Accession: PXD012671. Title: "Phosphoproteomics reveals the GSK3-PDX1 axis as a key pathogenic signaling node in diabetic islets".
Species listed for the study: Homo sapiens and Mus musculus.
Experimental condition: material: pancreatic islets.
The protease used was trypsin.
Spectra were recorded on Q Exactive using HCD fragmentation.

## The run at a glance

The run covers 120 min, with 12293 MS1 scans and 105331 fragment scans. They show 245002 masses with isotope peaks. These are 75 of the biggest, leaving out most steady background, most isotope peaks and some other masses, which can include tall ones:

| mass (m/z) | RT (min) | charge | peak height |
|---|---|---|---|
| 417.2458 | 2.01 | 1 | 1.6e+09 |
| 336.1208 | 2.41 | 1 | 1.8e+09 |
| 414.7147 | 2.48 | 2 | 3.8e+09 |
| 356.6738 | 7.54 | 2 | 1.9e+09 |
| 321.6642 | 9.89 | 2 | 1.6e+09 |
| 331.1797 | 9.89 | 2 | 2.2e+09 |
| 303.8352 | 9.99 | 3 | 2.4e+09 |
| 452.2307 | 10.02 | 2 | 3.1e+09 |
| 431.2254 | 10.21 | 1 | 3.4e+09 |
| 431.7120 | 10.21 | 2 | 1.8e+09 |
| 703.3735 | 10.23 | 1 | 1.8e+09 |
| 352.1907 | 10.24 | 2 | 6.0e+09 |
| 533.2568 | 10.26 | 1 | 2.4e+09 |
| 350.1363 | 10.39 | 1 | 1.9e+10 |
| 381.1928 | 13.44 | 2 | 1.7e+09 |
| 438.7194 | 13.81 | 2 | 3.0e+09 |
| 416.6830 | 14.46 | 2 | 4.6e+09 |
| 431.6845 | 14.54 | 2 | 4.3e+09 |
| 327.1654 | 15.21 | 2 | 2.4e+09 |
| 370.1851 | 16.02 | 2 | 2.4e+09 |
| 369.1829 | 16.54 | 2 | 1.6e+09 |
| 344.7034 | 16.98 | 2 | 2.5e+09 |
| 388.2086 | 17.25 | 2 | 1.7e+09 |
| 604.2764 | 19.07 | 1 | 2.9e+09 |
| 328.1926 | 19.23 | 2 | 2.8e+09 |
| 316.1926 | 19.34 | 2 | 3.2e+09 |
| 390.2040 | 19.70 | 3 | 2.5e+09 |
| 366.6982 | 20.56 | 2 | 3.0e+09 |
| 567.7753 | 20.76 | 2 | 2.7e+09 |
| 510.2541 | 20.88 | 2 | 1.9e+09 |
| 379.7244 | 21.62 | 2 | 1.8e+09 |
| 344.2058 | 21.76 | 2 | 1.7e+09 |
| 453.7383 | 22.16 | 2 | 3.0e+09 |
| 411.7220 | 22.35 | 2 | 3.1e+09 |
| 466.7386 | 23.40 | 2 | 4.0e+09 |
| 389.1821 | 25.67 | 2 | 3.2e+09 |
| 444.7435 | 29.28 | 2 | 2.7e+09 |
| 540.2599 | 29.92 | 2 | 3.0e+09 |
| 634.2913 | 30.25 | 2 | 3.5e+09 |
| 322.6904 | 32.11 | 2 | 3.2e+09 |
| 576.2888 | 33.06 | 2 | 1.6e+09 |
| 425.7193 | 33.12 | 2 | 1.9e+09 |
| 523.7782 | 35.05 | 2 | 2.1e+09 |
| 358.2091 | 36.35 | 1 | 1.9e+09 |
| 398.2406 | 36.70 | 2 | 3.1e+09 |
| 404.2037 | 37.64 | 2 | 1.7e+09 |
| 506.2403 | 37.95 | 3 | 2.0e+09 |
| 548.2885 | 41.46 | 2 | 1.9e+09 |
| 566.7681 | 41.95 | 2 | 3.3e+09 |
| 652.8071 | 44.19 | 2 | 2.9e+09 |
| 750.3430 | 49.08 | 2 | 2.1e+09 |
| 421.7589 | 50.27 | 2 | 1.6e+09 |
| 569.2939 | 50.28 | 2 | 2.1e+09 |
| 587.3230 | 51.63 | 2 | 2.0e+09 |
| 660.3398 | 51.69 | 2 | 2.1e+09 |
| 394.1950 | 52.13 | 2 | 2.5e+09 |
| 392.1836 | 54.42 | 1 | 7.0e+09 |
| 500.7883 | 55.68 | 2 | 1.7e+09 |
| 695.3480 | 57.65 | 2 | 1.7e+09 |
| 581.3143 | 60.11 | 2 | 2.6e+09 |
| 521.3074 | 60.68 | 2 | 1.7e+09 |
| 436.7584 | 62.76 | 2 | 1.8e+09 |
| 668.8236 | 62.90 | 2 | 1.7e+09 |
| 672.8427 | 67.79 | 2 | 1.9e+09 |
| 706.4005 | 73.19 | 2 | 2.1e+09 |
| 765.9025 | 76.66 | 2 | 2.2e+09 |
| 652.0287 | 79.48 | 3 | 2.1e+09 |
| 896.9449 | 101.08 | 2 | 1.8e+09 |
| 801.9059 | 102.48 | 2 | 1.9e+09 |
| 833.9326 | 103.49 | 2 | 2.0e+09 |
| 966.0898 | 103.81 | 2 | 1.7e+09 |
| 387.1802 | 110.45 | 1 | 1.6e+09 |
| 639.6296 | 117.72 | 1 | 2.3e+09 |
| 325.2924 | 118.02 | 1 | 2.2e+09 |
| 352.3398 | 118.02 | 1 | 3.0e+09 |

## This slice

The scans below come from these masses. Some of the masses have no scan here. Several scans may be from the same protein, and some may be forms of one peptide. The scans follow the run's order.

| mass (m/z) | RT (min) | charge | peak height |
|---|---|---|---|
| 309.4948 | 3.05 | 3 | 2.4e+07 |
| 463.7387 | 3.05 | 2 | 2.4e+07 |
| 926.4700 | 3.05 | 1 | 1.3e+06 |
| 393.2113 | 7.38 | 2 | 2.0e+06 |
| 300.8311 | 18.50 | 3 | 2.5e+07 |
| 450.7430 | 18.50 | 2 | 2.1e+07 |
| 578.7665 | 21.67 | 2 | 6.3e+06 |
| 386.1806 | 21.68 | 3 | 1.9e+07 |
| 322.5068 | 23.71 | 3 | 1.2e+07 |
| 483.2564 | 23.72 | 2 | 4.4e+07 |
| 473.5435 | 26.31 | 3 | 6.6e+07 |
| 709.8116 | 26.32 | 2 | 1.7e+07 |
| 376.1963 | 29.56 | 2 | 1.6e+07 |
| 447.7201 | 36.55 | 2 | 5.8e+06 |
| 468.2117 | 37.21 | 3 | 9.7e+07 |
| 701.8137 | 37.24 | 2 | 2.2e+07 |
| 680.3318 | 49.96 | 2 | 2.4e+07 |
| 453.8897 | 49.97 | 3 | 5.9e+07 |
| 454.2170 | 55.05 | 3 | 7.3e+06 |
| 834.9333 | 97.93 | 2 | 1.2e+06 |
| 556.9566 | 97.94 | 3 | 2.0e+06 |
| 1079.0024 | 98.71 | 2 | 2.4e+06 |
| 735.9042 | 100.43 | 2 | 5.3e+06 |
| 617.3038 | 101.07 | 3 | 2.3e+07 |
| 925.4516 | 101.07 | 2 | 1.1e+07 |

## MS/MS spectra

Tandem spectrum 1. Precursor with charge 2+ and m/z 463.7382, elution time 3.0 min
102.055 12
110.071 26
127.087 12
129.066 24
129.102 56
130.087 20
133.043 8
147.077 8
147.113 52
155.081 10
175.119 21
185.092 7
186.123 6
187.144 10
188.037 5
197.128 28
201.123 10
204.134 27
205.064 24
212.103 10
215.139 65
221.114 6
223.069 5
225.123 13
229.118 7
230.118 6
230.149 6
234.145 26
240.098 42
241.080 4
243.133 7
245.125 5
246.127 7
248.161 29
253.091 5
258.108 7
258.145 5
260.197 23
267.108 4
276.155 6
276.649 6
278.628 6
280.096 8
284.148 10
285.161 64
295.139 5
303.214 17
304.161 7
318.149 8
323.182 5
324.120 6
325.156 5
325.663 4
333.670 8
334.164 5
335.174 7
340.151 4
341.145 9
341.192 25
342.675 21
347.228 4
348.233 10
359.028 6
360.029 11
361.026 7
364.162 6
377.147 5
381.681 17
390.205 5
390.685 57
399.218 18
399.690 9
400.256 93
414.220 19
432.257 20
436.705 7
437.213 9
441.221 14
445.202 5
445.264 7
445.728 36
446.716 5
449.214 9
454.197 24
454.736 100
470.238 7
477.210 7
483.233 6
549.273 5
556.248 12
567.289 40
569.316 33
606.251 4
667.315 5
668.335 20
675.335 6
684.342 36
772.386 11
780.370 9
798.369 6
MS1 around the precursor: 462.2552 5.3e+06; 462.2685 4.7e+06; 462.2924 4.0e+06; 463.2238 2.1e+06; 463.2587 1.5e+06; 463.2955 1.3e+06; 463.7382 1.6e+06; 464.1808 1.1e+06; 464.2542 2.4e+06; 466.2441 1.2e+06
ID: ELDHERK
ID confidence: 98%
From: Isoform 5 of Tropomyosin alpha-1 chain (TPM1, P09493-5)
Peak annotations: a1 (102.06), imm(H) (110.07), y1-H2O (129.10), y1-NH3 (130.09), y1 (147.11), a2 (215.14), b2-H2O (225.12), b2 (243.13), y4-H2O 2+ (276.16), y4-NH3 2+ (276.65), y4 2+ (285.16), y2 (303.21), y5-H2O 2+ (333.67), y5-NH3 2+ (334.16), b3-H2O (340.15), y5 2+ (342.68), b6-H2O 2+ (381.68), b6 2+ (390.69), y6 2+ (399.22), y3 (432.26), precursor-H2O 2+ (454.74), b4-H2O (477.21), y4 (569.32), b5-H2O (606.25), y5-NH3 (667.32), y5 (684.34), b6 (780.37)

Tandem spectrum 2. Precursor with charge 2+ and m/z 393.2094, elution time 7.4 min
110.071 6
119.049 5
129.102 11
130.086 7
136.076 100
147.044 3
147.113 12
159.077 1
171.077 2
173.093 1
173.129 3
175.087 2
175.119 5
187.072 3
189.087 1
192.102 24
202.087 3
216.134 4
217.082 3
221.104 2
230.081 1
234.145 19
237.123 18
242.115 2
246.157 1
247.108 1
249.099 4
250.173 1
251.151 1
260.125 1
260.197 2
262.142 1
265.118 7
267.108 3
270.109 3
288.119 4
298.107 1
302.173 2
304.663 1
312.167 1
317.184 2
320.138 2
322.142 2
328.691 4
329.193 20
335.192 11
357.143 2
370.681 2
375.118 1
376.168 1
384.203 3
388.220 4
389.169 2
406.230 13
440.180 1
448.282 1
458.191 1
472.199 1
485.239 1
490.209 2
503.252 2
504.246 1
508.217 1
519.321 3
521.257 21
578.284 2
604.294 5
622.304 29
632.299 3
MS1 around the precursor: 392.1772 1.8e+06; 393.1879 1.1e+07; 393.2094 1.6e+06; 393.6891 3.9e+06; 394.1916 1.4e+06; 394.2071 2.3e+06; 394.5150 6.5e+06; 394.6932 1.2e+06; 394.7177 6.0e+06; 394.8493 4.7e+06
ID: EHASTLK
ID confidence: 90%
From: Coiled-coil domain-containing protein 92 (CCDC92, Q53HC0)
Peak annotations: imm(H) (110.07), y1-H2O (129.10), y1-NH3 (130.09), y1 (147.11), b2-H2O (249.10), y5-H2O 2+ (251.15), y2 (260.20), b2 (267.11), b3-H2O (320.14), y6 2+ (328.69), precursor-H2O 2+ (384.20), y4 (448.28), b5-H2O (508.22), y5 (519.32)
Further peaks fit a co-eluting peptide: YTDATSK [z=2] - y2 (234.15), b2 (265.12), y3 (335.19), y4 (406.23), y5 (521.26), y6 (622.30)

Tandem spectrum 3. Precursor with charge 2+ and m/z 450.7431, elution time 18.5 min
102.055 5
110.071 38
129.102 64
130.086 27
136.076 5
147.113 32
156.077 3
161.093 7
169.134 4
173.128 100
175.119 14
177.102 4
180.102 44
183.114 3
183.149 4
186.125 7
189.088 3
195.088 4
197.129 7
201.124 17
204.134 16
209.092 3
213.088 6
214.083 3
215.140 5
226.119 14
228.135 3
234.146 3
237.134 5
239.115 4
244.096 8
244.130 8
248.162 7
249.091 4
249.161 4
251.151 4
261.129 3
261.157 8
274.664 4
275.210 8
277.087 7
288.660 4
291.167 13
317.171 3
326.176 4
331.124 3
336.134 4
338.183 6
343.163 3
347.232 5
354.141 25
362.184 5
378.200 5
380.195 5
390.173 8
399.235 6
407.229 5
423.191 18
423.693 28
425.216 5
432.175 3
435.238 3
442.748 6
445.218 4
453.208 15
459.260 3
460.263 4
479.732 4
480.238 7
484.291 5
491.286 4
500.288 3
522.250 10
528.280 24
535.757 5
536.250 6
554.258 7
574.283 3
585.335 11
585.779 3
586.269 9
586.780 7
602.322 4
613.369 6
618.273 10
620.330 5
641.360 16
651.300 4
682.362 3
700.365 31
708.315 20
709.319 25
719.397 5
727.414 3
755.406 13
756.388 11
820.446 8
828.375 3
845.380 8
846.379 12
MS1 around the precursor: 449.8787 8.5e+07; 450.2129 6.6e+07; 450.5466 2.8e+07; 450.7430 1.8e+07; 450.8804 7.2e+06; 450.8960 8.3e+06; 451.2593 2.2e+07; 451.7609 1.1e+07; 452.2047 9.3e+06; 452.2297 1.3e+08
ID: SLDTHVTK
ID confidence: 99%
From: Tubulin--tyrosine ligase-like protein 12 (TTLL12, Q14166)
Peak annotations: imm(H) (110.07), y1-H2O (129.10), y1-NH3 (130.09), y1 (147.11), a2 (173.13), b2-H2O (183.11), b2 (201.12), y2 (248.16), int(DTH-H2O) (336.13), int(THV) (338.18), y3 (347.23), int(DTH) (354.14), y7 2+ (407.23), int(DTHV) (453.21), y4 (484.29), b5-H2O (536.25), b5 (554.26), y5 (585.34), y6-H2O (682.36), y6 (700.37)
Further peaks fit a co-eluting peptide: LM[Oxidation]ELHGEGSSSGK [z=3] - y2 (204.13), b2 (261.13), y3 (291.17), y4 (378.20), b3 (390.17), y6 (522.25), y7 (651.30), y8 (708.32), y9 (845.38)

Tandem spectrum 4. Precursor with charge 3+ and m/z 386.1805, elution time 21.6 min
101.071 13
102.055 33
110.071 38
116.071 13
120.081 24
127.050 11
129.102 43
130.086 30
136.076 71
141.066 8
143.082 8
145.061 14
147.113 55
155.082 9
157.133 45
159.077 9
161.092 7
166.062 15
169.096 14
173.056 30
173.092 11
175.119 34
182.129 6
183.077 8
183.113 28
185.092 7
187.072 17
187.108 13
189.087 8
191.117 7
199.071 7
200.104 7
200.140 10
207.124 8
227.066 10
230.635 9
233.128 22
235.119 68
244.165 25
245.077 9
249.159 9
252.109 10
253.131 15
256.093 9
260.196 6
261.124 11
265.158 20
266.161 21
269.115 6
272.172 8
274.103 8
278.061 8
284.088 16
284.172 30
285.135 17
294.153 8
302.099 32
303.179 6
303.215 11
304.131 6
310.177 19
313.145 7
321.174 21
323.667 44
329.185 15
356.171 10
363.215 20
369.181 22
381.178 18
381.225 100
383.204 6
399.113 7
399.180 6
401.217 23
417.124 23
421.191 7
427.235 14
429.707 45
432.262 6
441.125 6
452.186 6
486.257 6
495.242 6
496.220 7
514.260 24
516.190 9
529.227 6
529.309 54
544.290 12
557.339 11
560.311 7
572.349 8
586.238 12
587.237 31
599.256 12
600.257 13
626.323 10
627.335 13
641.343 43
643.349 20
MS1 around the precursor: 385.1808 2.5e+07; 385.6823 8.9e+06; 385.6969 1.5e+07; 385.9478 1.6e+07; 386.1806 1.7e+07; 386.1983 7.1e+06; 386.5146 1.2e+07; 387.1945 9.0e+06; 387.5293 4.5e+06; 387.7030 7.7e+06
ID: VN[Deamidated]GEDPYPHK
ID confidence: 98%
From: Lysine--tRNA ligase (KARS1, Q15046)
Peak annotations: imm(E) (102.06), imm(H) (110.07), y1-H2O (129.10), y1-NH3 (130.09), imm(Y) (136.08), y1 (147.11), a2 (187.11), y3 2+ (191.12), y2-H2O (266.16), int(N[Deamidated]GE-H2O) (284.09), y2 (284.17), int(N[Deamidated]GE) (302.10), y5 2+ (321.17), y3-H2O (363.22), y3 (381.23), int(N[Deamidated]GED) (417.12), b5 (516.19), y9 2+ (529.23), y4 (544.29), y5 (641.34)

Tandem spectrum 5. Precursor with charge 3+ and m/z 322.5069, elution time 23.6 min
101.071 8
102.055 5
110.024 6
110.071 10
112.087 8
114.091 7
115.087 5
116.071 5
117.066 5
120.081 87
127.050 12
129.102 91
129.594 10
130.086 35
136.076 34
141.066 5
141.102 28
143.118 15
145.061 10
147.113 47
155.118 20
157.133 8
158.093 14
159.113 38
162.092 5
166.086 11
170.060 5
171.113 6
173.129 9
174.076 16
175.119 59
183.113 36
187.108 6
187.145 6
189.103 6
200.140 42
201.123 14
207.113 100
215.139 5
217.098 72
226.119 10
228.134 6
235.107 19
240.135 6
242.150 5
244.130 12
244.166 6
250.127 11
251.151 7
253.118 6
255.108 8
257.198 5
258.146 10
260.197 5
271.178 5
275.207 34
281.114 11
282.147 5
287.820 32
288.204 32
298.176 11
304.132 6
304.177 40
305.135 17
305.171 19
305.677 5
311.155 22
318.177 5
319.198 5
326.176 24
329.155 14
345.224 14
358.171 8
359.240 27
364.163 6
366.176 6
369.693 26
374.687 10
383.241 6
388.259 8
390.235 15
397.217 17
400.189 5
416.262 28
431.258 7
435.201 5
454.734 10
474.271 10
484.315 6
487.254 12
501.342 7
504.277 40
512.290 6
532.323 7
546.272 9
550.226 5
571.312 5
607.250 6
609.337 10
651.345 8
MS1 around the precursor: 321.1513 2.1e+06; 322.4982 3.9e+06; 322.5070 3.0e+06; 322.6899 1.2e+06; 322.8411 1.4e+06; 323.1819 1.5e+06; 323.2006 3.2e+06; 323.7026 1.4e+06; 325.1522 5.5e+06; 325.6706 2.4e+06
ID: NISFNDKK
ID confidence: 99%
From: Moesin (MSN, P26038) (or a close relative)
Peak annotations: imm(F) (120.08), y1-H2O (129.10), y2-NH3 2+ (129.59), y1-NH3 (130.09), y1 (147.11), y3-NH3 2+ (187.11), a2 (200.14), b2 (228.13), y4-NH3 2+ (244.13), y2-H2O (257.20), y2 (275.21), y5 2+ (326.18), int(NDK) (358.17), y6 2+ (369.69), y3 (390.24), y4-NH3 (487.25), y4 (504.28), y5 (651.35)

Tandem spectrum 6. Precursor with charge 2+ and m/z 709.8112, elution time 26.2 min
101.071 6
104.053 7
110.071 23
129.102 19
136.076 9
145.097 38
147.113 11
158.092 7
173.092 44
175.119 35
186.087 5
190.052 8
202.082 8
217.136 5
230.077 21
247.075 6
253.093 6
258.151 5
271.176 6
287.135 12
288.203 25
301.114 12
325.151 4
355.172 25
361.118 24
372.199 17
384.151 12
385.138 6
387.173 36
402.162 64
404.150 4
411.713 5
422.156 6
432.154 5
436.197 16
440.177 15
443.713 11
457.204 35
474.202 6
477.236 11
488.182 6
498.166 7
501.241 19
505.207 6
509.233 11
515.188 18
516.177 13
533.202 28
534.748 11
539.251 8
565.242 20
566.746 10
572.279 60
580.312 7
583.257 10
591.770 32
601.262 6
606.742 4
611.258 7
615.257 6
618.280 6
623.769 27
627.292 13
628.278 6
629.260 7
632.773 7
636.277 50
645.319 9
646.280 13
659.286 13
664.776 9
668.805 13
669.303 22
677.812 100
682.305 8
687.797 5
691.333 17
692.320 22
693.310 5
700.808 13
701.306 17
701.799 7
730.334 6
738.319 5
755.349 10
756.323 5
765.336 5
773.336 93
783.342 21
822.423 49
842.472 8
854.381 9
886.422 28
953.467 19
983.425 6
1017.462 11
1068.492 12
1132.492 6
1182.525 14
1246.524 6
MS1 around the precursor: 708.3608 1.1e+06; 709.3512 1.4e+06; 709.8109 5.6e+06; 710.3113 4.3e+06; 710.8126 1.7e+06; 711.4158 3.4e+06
ID: TANDMIHAENM[Oxidation]R
ID confidence: 99%
From: Moesin (MSN, P26038)
Peak annotations: imm(M) (104.05), imm(H) (110.07), a2 (145.10), y1-NH3 (158.09), b2 (173.09), y1 (175.12), int(AN) (186.09), int(ND-CO) (202.08), int(ND) (230.08), int(DM) (247.08), b3 (287.14), int(AND) (301.11), y6-CH4SO 2+ (355.17), int(NDM) (361.12), y3-CH4SO (372.20), b4-H2O (384.15), b4-NH3 (385.14), y6 2+ (387.17), b4 (402.16), y7-CH4SO 2+ (411.71), int(ANDM) (432.15), y3 (436.20), y7 2+ (443.71), int(NDMI) (474.20), y8-CH4SO 2+ (477.24), y4-CH4SO (501.24), a5 (505.21), y8 2+ (509.23), b5-H2O (515.19), b5-NH3 (516.18), b5 (533.20), y9-CH4SO 2+ (534.75), y4 (565.24), y9 2+ (566.75), y5-CH4SO (572.28), y10-CH4SO 2+ (591.77), y10-NH3 2+ (615.26), y10 2+ (623.77), y11-CH4SO 2+ (627.29), b6-H2O (628.28), b6-NH3 (629.26), y5 (636.28), b6 (646.28), y11 2+ (659.29), precursor-CH4SO 2+ (677.81), precursor-H2O 2+ (700.81), precursor-H2O 2+ iso1 (701.31), a7 (755.35), b7-H2O (765.34), y6 (773.34), b7 (783.34), y7-CH4SO (822.42), b8 (854.38), y7 (886.42), y8-CH4SO (953.47), b9 (983.43), y8 (1017.46), y9-CH4SO (1068.49), y9 (1132.49), y10-CH4SO (1182.53), y10 (1246.52)

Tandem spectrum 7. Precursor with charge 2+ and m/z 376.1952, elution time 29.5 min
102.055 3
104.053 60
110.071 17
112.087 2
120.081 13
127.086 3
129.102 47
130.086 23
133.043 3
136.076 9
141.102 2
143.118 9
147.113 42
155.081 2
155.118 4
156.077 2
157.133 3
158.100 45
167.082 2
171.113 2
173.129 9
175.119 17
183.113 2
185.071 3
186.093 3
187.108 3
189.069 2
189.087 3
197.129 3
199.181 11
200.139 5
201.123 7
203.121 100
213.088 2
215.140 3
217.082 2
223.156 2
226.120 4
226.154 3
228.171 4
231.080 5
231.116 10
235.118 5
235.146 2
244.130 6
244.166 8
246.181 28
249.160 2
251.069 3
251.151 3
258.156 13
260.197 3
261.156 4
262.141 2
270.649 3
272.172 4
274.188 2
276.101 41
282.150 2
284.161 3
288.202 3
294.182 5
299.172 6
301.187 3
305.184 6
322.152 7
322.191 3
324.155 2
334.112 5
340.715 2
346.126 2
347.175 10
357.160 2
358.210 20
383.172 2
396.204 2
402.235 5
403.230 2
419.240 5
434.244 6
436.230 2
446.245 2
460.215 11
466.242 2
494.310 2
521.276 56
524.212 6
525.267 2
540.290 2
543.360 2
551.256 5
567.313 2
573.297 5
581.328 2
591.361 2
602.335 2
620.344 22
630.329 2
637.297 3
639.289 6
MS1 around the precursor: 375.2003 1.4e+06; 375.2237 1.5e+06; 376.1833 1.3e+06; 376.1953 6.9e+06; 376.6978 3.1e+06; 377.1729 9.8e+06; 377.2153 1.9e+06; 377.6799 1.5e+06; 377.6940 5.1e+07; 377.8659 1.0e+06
ID: MVSGMVK
ID confidence: 80%
From: Lysine--tRNA ligase (KARS1, Q15046), if the peptide is right
Peak annotations: imm(M) (104.05), y1-H2O (129.10), y1-NH3 (130.09), y1 (147.11), int(VS) (187.11), int(GM) (189.07), a2 (203.12), int(VSG-H2O) (226.12), y2-H2O (228.17), b2 (231.12), int(VSG) (244.13), y2 (246.18), int(SGM) (276.10), b4-H2O (357.16), y4 (434.24), y5 (521.28), y6-H2O (602.34), y6 (620.34)

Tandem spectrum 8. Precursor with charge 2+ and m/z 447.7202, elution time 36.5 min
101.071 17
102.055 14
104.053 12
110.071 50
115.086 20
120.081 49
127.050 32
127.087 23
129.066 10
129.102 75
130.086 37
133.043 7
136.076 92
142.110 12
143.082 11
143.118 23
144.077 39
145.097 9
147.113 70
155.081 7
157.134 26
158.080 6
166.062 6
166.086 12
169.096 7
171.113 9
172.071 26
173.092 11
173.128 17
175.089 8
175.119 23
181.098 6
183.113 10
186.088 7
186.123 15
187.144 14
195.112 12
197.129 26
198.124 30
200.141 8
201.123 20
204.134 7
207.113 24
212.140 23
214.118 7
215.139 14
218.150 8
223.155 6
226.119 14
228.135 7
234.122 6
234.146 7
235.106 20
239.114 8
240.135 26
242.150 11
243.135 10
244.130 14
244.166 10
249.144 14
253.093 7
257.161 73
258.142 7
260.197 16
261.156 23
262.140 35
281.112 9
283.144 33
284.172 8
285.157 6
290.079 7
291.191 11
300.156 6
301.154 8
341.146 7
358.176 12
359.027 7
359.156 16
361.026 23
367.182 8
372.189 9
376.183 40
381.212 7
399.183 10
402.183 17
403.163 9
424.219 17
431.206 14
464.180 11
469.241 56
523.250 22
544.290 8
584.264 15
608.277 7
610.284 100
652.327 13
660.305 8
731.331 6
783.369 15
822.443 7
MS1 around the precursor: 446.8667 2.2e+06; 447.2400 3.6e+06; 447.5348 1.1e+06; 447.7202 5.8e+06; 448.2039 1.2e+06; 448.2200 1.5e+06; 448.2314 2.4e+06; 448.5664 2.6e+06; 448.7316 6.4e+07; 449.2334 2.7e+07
ID: [Carbamidomethyl]-NISFNDK
ID confidence: 90%
From: Moesin (MSN, P26038) (or a close relative)
Peak annotations: imm(F) (120.08), y1-H2O (129.10), y1-NH3 (130.09), a1 (144.08), y1 (147.11), b1 (172.07), y2-H2O (244.13), a2 (257.16), y2 (262.14), b2 (285.16), y3-H2O (358.18), y3-NH3 (359.16), b3 (372.19), y3 (376.18), int(SFND) (464.18), y4 (523.25), y5 (610.28)

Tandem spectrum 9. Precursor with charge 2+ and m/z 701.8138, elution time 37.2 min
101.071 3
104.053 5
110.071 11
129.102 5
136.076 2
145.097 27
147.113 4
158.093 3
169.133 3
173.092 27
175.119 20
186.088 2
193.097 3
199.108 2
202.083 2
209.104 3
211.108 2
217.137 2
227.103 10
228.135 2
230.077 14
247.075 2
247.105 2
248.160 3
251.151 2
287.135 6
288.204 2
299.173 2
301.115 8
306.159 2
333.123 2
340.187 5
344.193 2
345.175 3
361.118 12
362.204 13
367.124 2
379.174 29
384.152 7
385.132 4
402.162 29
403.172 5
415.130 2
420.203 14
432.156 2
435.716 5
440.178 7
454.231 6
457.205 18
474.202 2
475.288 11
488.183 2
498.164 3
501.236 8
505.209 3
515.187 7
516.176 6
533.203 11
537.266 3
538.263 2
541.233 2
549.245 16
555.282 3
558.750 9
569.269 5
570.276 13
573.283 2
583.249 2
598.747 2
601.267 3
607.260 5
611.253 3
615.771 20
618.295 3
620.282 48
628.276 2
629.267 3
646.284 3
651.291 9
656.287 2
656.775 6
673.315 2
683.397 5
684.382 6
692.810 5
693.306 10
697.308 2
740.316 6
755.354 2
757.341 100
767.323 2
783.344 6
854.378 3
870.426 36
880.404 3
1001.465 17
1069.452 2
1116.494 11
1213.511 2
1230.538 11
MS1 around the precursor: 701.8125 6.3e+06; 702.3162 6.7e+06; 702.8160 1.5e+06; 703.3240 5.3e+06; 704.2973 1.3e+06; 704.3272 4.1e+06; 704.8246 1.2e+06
Relative to scan 6, this peptide measures about 15.99 Da lighter. The peaks in common include scan 6's b2, b3, b4, b5, b6, b7, b8 and y1. Shifted by that mass, divided by the ion's charge: that scan's y3 to 420.20, y4 to 549.25, y5 to 620.28, y6 to 757.34, y6 2+ to 379.17.
ID: TANDMIHAENMR
ID confidence: 99%
From: Moesin (MSN, P26038)
Peak annotations: imm(M) (104.05), imm(H) (110.07), a2 (145.10), y1-NH3 (158.09), b2 (173.09), y1 (175.12), int(AN) (186.09), int(ND-CO) (202.08), int(HA) (209.10), int(ND) (230.08), int(DM) (247.08), int(IH) (251.15), b3 (287.14), int(AND) (301.12), y2 (306.16), int(NDM) (361.12), y6 2+ (379.17), b4-H2O (384.15), b4-NH3 (385.13), b4 (402.16), y3-NH3 (403.17), y3 (420.20), int(ANDM) (432.16), y7 2+ (435.72), int(NDMI) (474.20), y8 2+ (501.24), a5 (505.21), b5-H2O (515.19), b5-NH3 (516.18), b5 (533.20), y4 (549.25), y9 2+ (558.75), y10-NH3 2+ (607.26), y10 2+ (615.77), a6 (618.30), y5 (620.28), b6-H2O (628.28), b6 (646.28), y11 2+ (651.29), precursor-H2O 2+ (692.81), precursor-NH3 2+ (693.31), y6-NH3 (740.32), a7 (755.35), y6 (757.34), b7 (783.34), b8 (854.38), y7 (870.43), y8 (1001.47), y9 (1116.49), y10-NH3 (1213.51), y10 (1230.54)

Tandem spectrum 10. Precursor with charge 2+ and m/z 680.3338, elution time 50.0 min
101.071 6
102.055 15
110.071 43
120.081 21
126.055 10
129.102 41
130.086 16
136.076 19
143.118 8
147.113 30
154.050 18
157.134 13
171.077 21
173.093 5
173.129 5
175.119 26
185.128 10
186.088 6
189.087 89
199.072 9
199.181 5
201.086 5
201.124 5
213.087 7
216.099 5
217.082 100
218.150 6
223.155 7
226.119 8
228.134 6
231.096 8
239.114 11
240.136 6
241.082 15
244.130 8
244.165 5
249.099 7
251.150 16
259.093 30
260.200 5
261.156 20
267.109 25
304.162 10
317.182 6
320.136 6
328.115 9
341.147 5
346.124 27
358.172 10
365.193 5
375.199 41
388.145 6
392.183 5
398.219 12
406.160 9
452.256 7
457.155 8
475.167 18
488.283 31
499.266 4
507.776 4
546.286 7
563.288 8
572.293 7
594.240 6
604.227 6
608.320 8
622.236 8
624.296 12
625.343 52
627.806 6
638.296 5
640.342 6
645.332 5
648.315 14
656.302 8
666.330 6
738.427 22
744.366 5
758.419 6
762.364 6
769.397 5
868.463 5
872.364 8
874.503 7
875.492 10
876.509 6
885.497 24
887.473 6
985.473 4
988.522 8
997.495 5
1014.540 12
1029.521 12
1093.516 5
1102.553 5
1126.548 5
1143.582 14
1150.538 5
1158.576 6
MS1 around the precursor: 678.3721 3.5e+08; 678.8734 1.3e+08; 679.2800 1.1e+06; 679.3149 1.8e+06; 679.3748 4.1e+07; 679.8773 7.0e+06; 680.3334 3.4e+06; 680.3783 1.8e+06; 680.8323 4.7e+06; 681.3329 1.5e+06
ID: SEEEFIHINNK
ID confidence: 99%
From: Lysine--tRNA ligase (KARS1, Q15046)
Peak annotations: imm(E) (102.06), imm(H) (110.07), imm(F) (120.08), y1-H2O (129.10), y1-NH3 (130.09), y1 (147.11), a2 (189.09), b2-H2O (199.07), b2 (217.08), int(IH-CO) (223.16), int(IN) (228.13), int(EE-CO) (231.10), int(EE-H2O) (241.08), y2-NH3 (244.13), int(IH) (251.15), int(EE) (259.09), y2 (261.16), b3-H2O (328.12), b3 (346.12), y3-NH3 (358.17), int(HIN) (365.19), y3 (375.20), int(FIH) (398.22), int(EEF) (406.16), b4-H2O (457.16), b4 (475.17), y4 (488.28), y8 2+ (507.78), y9-H2O 2+ (563.29), y9 2+ (572.29), a5 (594.24), b5-H2O (604.23), y5-NH3 (608.32), b5 (622.24), y5 (625.34), y10-H2O 2+ (627.81), y6 (738.43), y7-NH3 (868.46), y7 (885.50), y8 (1014.54), y9-NH3 (1126.55), y9 (1143.58)

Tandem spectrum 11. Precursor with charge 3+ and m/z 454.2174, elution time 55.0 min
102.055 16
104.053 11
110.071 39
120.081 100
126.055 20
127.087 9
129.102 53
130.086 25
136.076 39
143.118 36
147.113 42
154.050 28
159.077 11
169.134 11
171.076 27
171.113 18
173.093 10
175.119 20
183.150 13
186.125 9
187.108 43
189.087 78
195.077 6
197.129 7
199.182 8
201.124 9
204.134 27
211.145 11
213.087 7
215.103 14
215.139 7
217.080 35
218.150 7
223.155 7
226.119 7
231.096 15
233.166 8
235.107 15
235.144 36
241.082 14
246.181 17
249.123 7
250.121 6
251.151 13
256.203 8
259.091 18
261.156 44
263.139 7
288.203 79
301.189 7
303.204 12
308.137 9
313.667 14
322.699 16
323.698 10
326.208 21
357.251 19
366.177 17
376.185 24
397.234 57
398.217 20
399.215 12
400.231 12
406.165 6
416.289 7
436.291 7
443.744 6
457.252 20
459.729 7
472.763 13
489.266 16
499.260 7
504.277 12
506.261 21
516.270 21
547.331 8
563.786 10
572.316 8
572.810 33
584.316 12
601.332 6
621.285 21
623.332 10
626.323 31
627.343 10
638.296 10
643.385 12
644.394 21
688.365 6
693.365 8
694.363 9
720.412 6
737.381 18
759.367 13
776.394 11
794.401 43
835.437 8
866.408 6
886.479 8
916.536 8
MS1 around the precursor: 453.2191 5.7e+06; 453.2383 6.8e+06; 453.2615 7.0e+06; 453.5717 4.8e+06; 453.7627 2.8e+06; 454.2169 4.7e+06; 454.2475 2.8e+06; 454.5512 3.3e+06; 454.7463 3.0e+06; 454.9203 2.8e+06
Against scan 10, the neutral mass is about 0.98 Da heavier. Recurring here: that scan's b2, y1 and y2. Shifted by that mass: that scan's y3 to 376.19, y4 to 489.27, y5 to 626.32, y7 to 886.48.
ID: SEEEFIHIN[Deamidated]NK
ID confidence: 95%
From: Lysine--tRNA ligase (KARS1, Q15046)
Peak annotations: imm(E) (102.06), imm(H) (110.07), imm(F) (120.08), y1-H2O (129.10), y1-NH3 (130.09), y1 (147.11), a2 (189.09), b2 (217.08), y2 (261.16), y5 2+ (313.67), int(HIN[Deamidated]) (366.18), y3 (376.19), int(FIH) (398.22), y7 2+ (443.74), y4 (489.27), y8-H2O 2+ (499.26), y5 (626.32), y7 (886.48)

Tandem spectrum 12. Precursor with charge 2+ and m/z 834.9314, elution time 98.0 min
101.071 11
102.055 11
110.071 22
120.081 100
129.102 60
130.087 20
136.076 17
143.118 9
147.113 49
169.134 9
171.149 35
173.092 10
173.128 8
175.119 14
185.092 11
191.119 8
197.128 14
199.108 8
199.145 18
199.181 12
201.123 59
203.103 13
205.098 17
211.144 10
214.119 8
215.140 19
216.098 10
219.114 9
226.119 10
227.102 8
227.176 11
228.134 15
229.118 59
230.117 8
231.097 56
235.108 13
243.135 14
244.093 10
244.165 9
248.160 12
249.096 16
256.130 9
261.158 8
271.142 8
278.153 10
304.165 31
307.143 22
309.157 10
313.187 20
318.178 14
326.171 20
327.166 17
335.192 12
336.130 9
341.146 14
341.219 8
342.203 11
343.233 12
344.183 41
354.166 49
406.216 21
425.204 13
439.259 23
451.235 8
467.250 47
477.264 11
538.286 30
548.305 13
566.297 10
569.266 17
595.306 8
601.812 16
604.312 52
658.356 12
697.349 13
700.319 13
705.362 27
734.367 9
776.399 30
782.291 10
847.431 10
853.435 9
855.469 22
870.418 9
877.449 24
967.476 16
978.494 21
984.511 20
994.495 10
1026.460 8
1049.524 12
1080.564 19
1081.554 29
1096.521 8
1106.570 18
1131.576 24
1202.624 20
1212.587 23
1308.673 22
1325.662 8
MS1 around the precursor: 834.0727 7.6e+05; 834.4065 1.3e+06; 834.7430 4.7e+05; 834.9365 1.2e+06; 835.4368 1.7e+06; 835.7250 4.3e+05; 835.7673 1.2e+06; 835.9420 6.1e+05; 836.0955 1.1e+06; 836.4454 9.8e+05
ID: [Gln->pyro-Glu]-QEILAFEGHLAAASTK
ID confidence: 99%
From: Integrator complex subunit 1 (INTS1, Q8N201)
Peak annotations: imm(Q) (101.07), imm(E) (102.06), imm(H) (110.07), imm(F) (120.08), y1-H2O (129.10), y1-NH3 (130.09), y1 (147.11), int(AAA) (214.12), y2 (248.16), a3 (326.17), y3 (335.19), b3 (354.17), b4 (467.25), y5 (477.26), b5 (538.29), y6 (548.31), y11 2+ (566.30), y12 2+ (601.81), y13 2+ (658.36), y9 (855.47), y10-NH3 (967.48), y10 (984.51), y11 (1131.58), y12 (1202.62)

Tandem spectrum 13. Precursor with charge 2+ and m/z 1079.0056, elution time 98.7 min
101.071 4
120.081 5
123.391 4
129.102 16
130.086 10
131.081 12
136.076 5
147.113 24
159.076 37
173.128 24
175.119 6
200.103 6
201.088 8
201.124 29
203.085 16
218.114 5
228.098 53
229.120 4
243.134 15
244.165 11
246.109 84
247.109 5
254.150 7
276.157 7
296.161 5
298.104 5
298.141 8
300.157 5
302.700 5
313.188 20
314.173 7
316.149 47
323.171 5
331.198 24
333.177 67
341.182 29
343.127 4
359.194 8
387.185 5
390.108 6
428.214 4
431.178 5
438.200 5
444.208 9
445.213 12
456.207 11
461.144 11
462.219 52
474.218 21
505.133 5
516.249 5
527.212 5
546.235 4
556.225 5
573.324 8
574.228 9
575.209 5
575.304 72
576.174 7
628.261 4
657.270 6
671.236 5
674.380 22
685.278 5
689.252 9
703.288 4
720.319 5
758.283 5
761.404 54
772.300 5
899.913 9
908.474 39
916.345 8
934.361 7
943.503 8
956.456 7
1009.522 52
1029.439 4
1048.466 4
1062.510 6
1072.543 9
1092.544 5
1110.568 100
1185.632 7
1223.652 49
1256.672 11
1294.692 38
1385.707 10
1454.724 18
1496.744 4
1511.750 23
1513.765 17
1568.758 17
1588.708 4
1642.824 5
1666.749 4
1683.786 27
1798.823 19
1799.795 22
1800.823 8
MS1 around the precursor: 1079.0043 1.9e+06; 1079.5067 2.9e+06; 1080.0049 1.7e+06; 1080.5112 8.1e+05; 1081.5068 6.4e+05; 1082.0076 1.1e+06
ID: SASLDN[Deamidated]GGC[Carbamidomethyl]ALTTFSVLEGEK
ID confidence: 99%
From: Sterol O-acyltransferase 1 (SOAT1, P35610)
Peak annotations: imm(F) (120.08), y1-H2O (129.10), y1-NH3 (130.09), a2 (131.08), y1 (147.11), b2 (159.08), int(SL-CO) (173.13), int(SL) (201.12), a3 (218.11), b3-H2O (228.10), int(LD) (229.12), int(LE) (243.13), b3 (246.11), y2 (276.16), int(LEG) (300.16), y3-NH3 (316.15), a4 (331.20), y3 (333.18), b4-H2O (341.18), b4 (359.19), int(ASLD) (387.19), int(N[Deamidated]GGC[Carbamidomethyl]) (390.11), int(SLDN[Deamidated]) (431.18), y4-H2O (444.21), b5-H2O (456.21), y4 (462.22), b5 (474.22), y5 (575.30), b7-H2O (628.26), y6 (674.38), b8-H2O (685.28), b8 (703.29), y7 (761.40), y17 2+ (899.91), y8 (908.47), b10-H2O (916.35), b10 (934.36), y18 2+ (956.46), y9 (1009.52), b11-H2O (1029.44), y10 (1110.57), y11 (1223.65), y12 (1294.69), y13 (1454.72), y14 (1511.75), y15 (1568.76), y16-NH3 (1666.75), y16 (1683.79), y17 (1798.82)

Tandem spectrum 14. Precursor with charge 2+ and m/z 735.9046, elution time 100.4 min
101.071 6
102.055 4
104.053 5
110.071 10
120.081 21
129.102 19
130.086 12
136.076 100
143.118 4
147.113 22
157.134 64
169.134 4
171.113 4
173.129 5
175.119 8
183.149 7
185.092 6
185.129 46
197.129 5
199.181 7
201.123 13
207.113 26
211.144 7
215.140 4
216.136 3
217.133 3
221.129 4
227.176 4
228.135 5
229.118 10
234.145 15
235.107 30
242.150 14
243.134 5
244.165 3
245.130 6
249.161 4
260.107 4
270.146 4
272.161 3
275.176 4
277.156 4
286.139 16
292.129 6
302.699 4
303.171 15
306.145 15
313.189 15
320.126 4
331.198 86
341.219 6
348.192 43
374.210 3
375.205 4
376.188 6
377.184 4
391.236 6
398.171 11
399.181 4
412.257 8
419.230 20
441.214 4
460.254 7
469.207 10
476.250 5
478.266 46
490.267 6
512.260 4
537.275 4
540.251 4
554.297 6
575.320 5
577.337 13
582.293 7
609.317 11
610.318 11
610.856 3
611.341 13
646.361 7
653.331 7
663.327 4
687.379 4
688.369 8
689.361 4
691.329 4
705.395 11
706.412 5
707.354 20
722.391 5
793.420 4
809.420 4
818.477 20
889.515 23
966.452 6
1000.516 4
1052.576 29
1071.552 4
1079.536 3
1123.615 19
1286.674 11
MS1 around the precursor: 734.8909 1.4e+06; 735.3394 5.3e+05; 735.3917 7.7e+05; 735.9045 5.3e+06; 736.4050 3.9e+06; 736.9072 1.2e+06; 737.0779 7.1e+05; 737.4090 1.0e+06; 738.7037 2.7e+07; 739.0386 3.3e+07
ID: AIYAYALQVFPSK
ID confidence: 99%
From: Pre-mRNA-processing factor 6 (PRPF6, O94906)
Peak annotations: imm(Q) (101.07), imm(F) (120.08), y1-H2O (129.10), y1-NH3 (130.09), imm(Y) (136.08), y1 (147.11), a2 (157.13), int(PS) (185.09), b2 (185.13), int(YA-CO) (207.11), y2-H2O (216.14), int(FP-CO) (217.13), int(QV) (228.14), y2 (234.15), int(YA) (235.11), int(LQ) (242.15), int(FP) (245.13), int(IY-CO) (249.16), int(IY) (277.16), int(AYA) (306.15), y3-H2O (313.19), y3 (331.20), int(LQV) (341.22), b3 (348.19), int(QVF) (375.21), a4 (391.24), int(YAY) (398.17), int(ALQV) (412.26), b4 (419.23), y4-H2O (460.25), int(YAYA) (469.21), int(YALQ) (476.25), y4 (478.27), a5 (554.30), y5 (577.34), b5 (582.29), b6 (653.33), y6-H2O (687.38), y6-NH3 (688.37), y6 (705.40), y7 (818.48), y8 (889.52), y9 (1052.58), y10 (1123.62), y11 (1286.67)

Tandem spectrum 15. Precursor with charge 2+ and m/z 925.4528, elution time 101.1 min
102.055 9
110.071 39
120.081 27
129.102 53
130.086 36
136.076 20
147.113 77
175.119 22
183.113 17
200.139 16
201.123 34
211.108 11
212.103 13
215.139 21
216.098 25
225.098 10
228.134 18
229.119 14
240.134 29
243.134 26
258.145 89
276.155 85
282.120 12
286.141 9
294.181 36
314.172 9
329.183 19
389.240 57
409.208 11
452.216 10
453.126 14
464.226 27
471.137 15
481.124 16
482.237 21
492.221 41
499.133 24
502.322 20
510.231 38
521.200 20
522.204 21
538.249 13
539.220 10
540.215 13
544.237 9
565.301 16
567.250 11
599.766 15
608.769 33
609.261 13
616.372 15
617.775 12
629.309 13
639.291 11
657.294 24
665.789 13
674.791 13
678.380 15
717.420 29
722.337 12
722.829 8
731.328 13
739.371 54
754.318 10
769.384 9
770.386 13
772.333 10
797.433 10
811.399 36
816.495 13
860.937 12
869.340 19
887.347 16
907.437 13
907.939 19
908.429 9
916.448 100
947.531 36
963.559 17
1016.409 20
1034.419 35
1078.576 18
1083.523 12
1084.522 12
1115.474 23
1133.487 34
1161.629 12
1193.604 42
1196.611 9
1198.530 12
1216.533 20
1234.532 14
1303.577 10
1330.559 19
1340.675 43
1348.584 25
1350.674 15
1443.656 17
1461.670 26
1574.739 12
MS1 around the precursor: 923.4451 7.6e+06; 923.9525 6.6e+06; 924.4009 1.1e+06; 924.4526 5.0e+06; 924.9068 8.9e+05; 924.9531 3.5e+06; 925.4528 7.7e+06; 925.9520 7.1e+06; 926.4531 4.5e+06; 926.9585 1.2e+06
ID: EVGSHFDDFVTNLIEK
ID confidence: 99%
From: Sterol O-acyltransferase 1 (SOAT1, P35610)
Peak annotations: a1 (102.06), imm(H) (110.07), imm(F) (120.08), y1-H2O (129.10), y1-NH3 (130.09), y1 (147.11), int(NL-CO) (200.14), a2 (201.12), b2-H2O (211.11), int(IE-CO) (215.14), int(TN) (216.10), int(SH) (225.10), int(NL) (228.13), b2 (229.12), int(IE) (243.13), a3 (258.15), y2 (276.16), int(GSH) (282.12), b3 (286.14), int(TNL) (329.18), y3 (389.24), a5 (482.24), b5-H2O (492.22), y4 (502.32), b5 (510.23), b10 2+ (567.25), b11-H2O 2+ (608.77), y5 (616.37), b11 2+ (617.78), a6 (629.31), b6-H2O (639.29), b6 (657.29), b12-H2O 2+ (665.79), b12 2+ (674.79), y6 (717.42), b13-H2O 2+ (722.34), b13-NH3 2+ (722.83), b13 2+ (731.33), y12 2+ (739.37), b7-H2O (754.32), b7 (772.33), y14 2+ (811.40), y7 (816.50), y15 2+ (860.94), b8-H2O (869.34), b8 (887.35), precursor-H2O 2+ (916.45), y8 (963.56), b9-H2O (1016.41), b9 (1034.42), y9 (1078.58), b10-H2O (1115.47), b10 (1133.49), y10 (1193.60), b11-H2O (1216.53), b11 (1234.53), b12-H2O (1330.56), y11 (1340.68), b12 (1348.58), b13-H2O (1443.66), b13 (1461.67), b14 (1574.74)

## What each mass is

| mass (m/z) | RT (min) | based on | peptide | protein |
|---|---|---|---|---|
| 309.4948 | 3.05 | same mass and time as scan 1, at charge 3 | ELDHERK | TPM1 |
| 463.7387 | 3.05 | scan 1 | ELDHERK | TPM1 |
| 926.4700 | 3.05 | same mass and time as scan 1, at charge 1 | ELDHERK | TPM1 |
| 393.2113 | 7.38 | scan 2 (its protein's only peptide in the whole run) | EHASTLK | CCDC92 (rests on one peptide) |
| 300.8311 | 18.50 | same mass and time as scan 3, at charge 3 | SLDTHVTK | TTLL12 |
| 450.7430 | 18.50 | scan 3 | SLDTHVTK | TTLL12 |
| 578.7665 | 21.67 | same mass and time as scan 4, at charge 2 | VN[Deamidated]GEDPYPHK | KARS1 |
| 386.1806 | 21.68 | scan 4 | VN[Deamidated]GEDPYPHK | KARS1 |
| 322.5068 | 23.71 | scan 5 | NISFNDKK | MSN (or a close relative) |
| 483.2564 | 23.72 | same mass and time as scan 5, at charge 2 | NISFNDKK | MSN (or a close relative) |
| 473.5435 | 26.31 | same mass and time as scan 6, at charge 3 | TANDMIHAENM[Oxidation]R | MSN |
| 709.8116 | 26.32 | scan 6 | TANDMIHAENM[Oxidation]R | MSN |
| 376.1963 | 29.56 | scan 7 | MVSGMVK (uncertain) | KARS1, if the peptide is right |
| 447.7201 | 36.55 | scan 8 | [Carbamidomethyl]-NISFNDK | MSN (or a close relative) |
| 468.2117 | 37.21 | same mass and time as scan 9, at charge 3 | TANDMIHAENMR | MSN |
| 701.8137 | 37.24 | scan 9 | TANDMIHAENMR | MSN |
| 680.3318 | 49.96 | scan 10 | SEEEFIHINNK | KARS1 |
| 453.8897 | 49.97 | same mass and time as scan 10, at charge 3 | SEEEFIHINNK | KARS1 |
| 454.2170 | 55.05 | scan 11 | SEEEFIHIN[Deamidated]NK | KARS1 |
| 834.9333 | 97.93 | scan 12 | [Gln->pyro-Glu]-QEILAFEGHLAAASTK | INTS1 |
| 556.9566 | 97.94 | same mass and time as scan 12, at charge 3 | [Gln->pyro-Glu]-QEILAFEGHLAAASTK | INTS1 |
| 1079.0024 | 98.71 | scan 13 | SASLDN[Deamidated]GGC[Carbamidomethyl]ALTTFSVLEGEK | SOAT1 |
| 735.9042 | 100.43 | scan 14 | AIYAYALQVFPSK | PRPF6 |
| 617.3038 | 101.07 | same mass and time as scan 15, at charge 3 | EVGSHFDDFVTNLIEK | SOAT1 |
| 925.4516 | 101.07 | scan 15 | EVGSHFDDFVTNLIEK | SOAT1 |

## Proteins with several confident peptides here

- Scans 4, 10 and 11: 2 peptides of Lysine--tRNA ligase (KARS1, Q15046). These scans cover residues 89-98 and 165-175 of its 597 residues. Scan 7 may belong here too.
- Scans 5, 6, 8 and 9: 3 peptides of Moesin (MSN, P26038). These scans cover residues 247-254 and 539-550 of its 577 residues. 2 of the peptides could also come from a close relative.
- Scans 13 and 15: 2 peptides of Sterol O-acyltransferase 1 (SOAT1, P35610). These scans cover residues 68-104 of its 550 residues.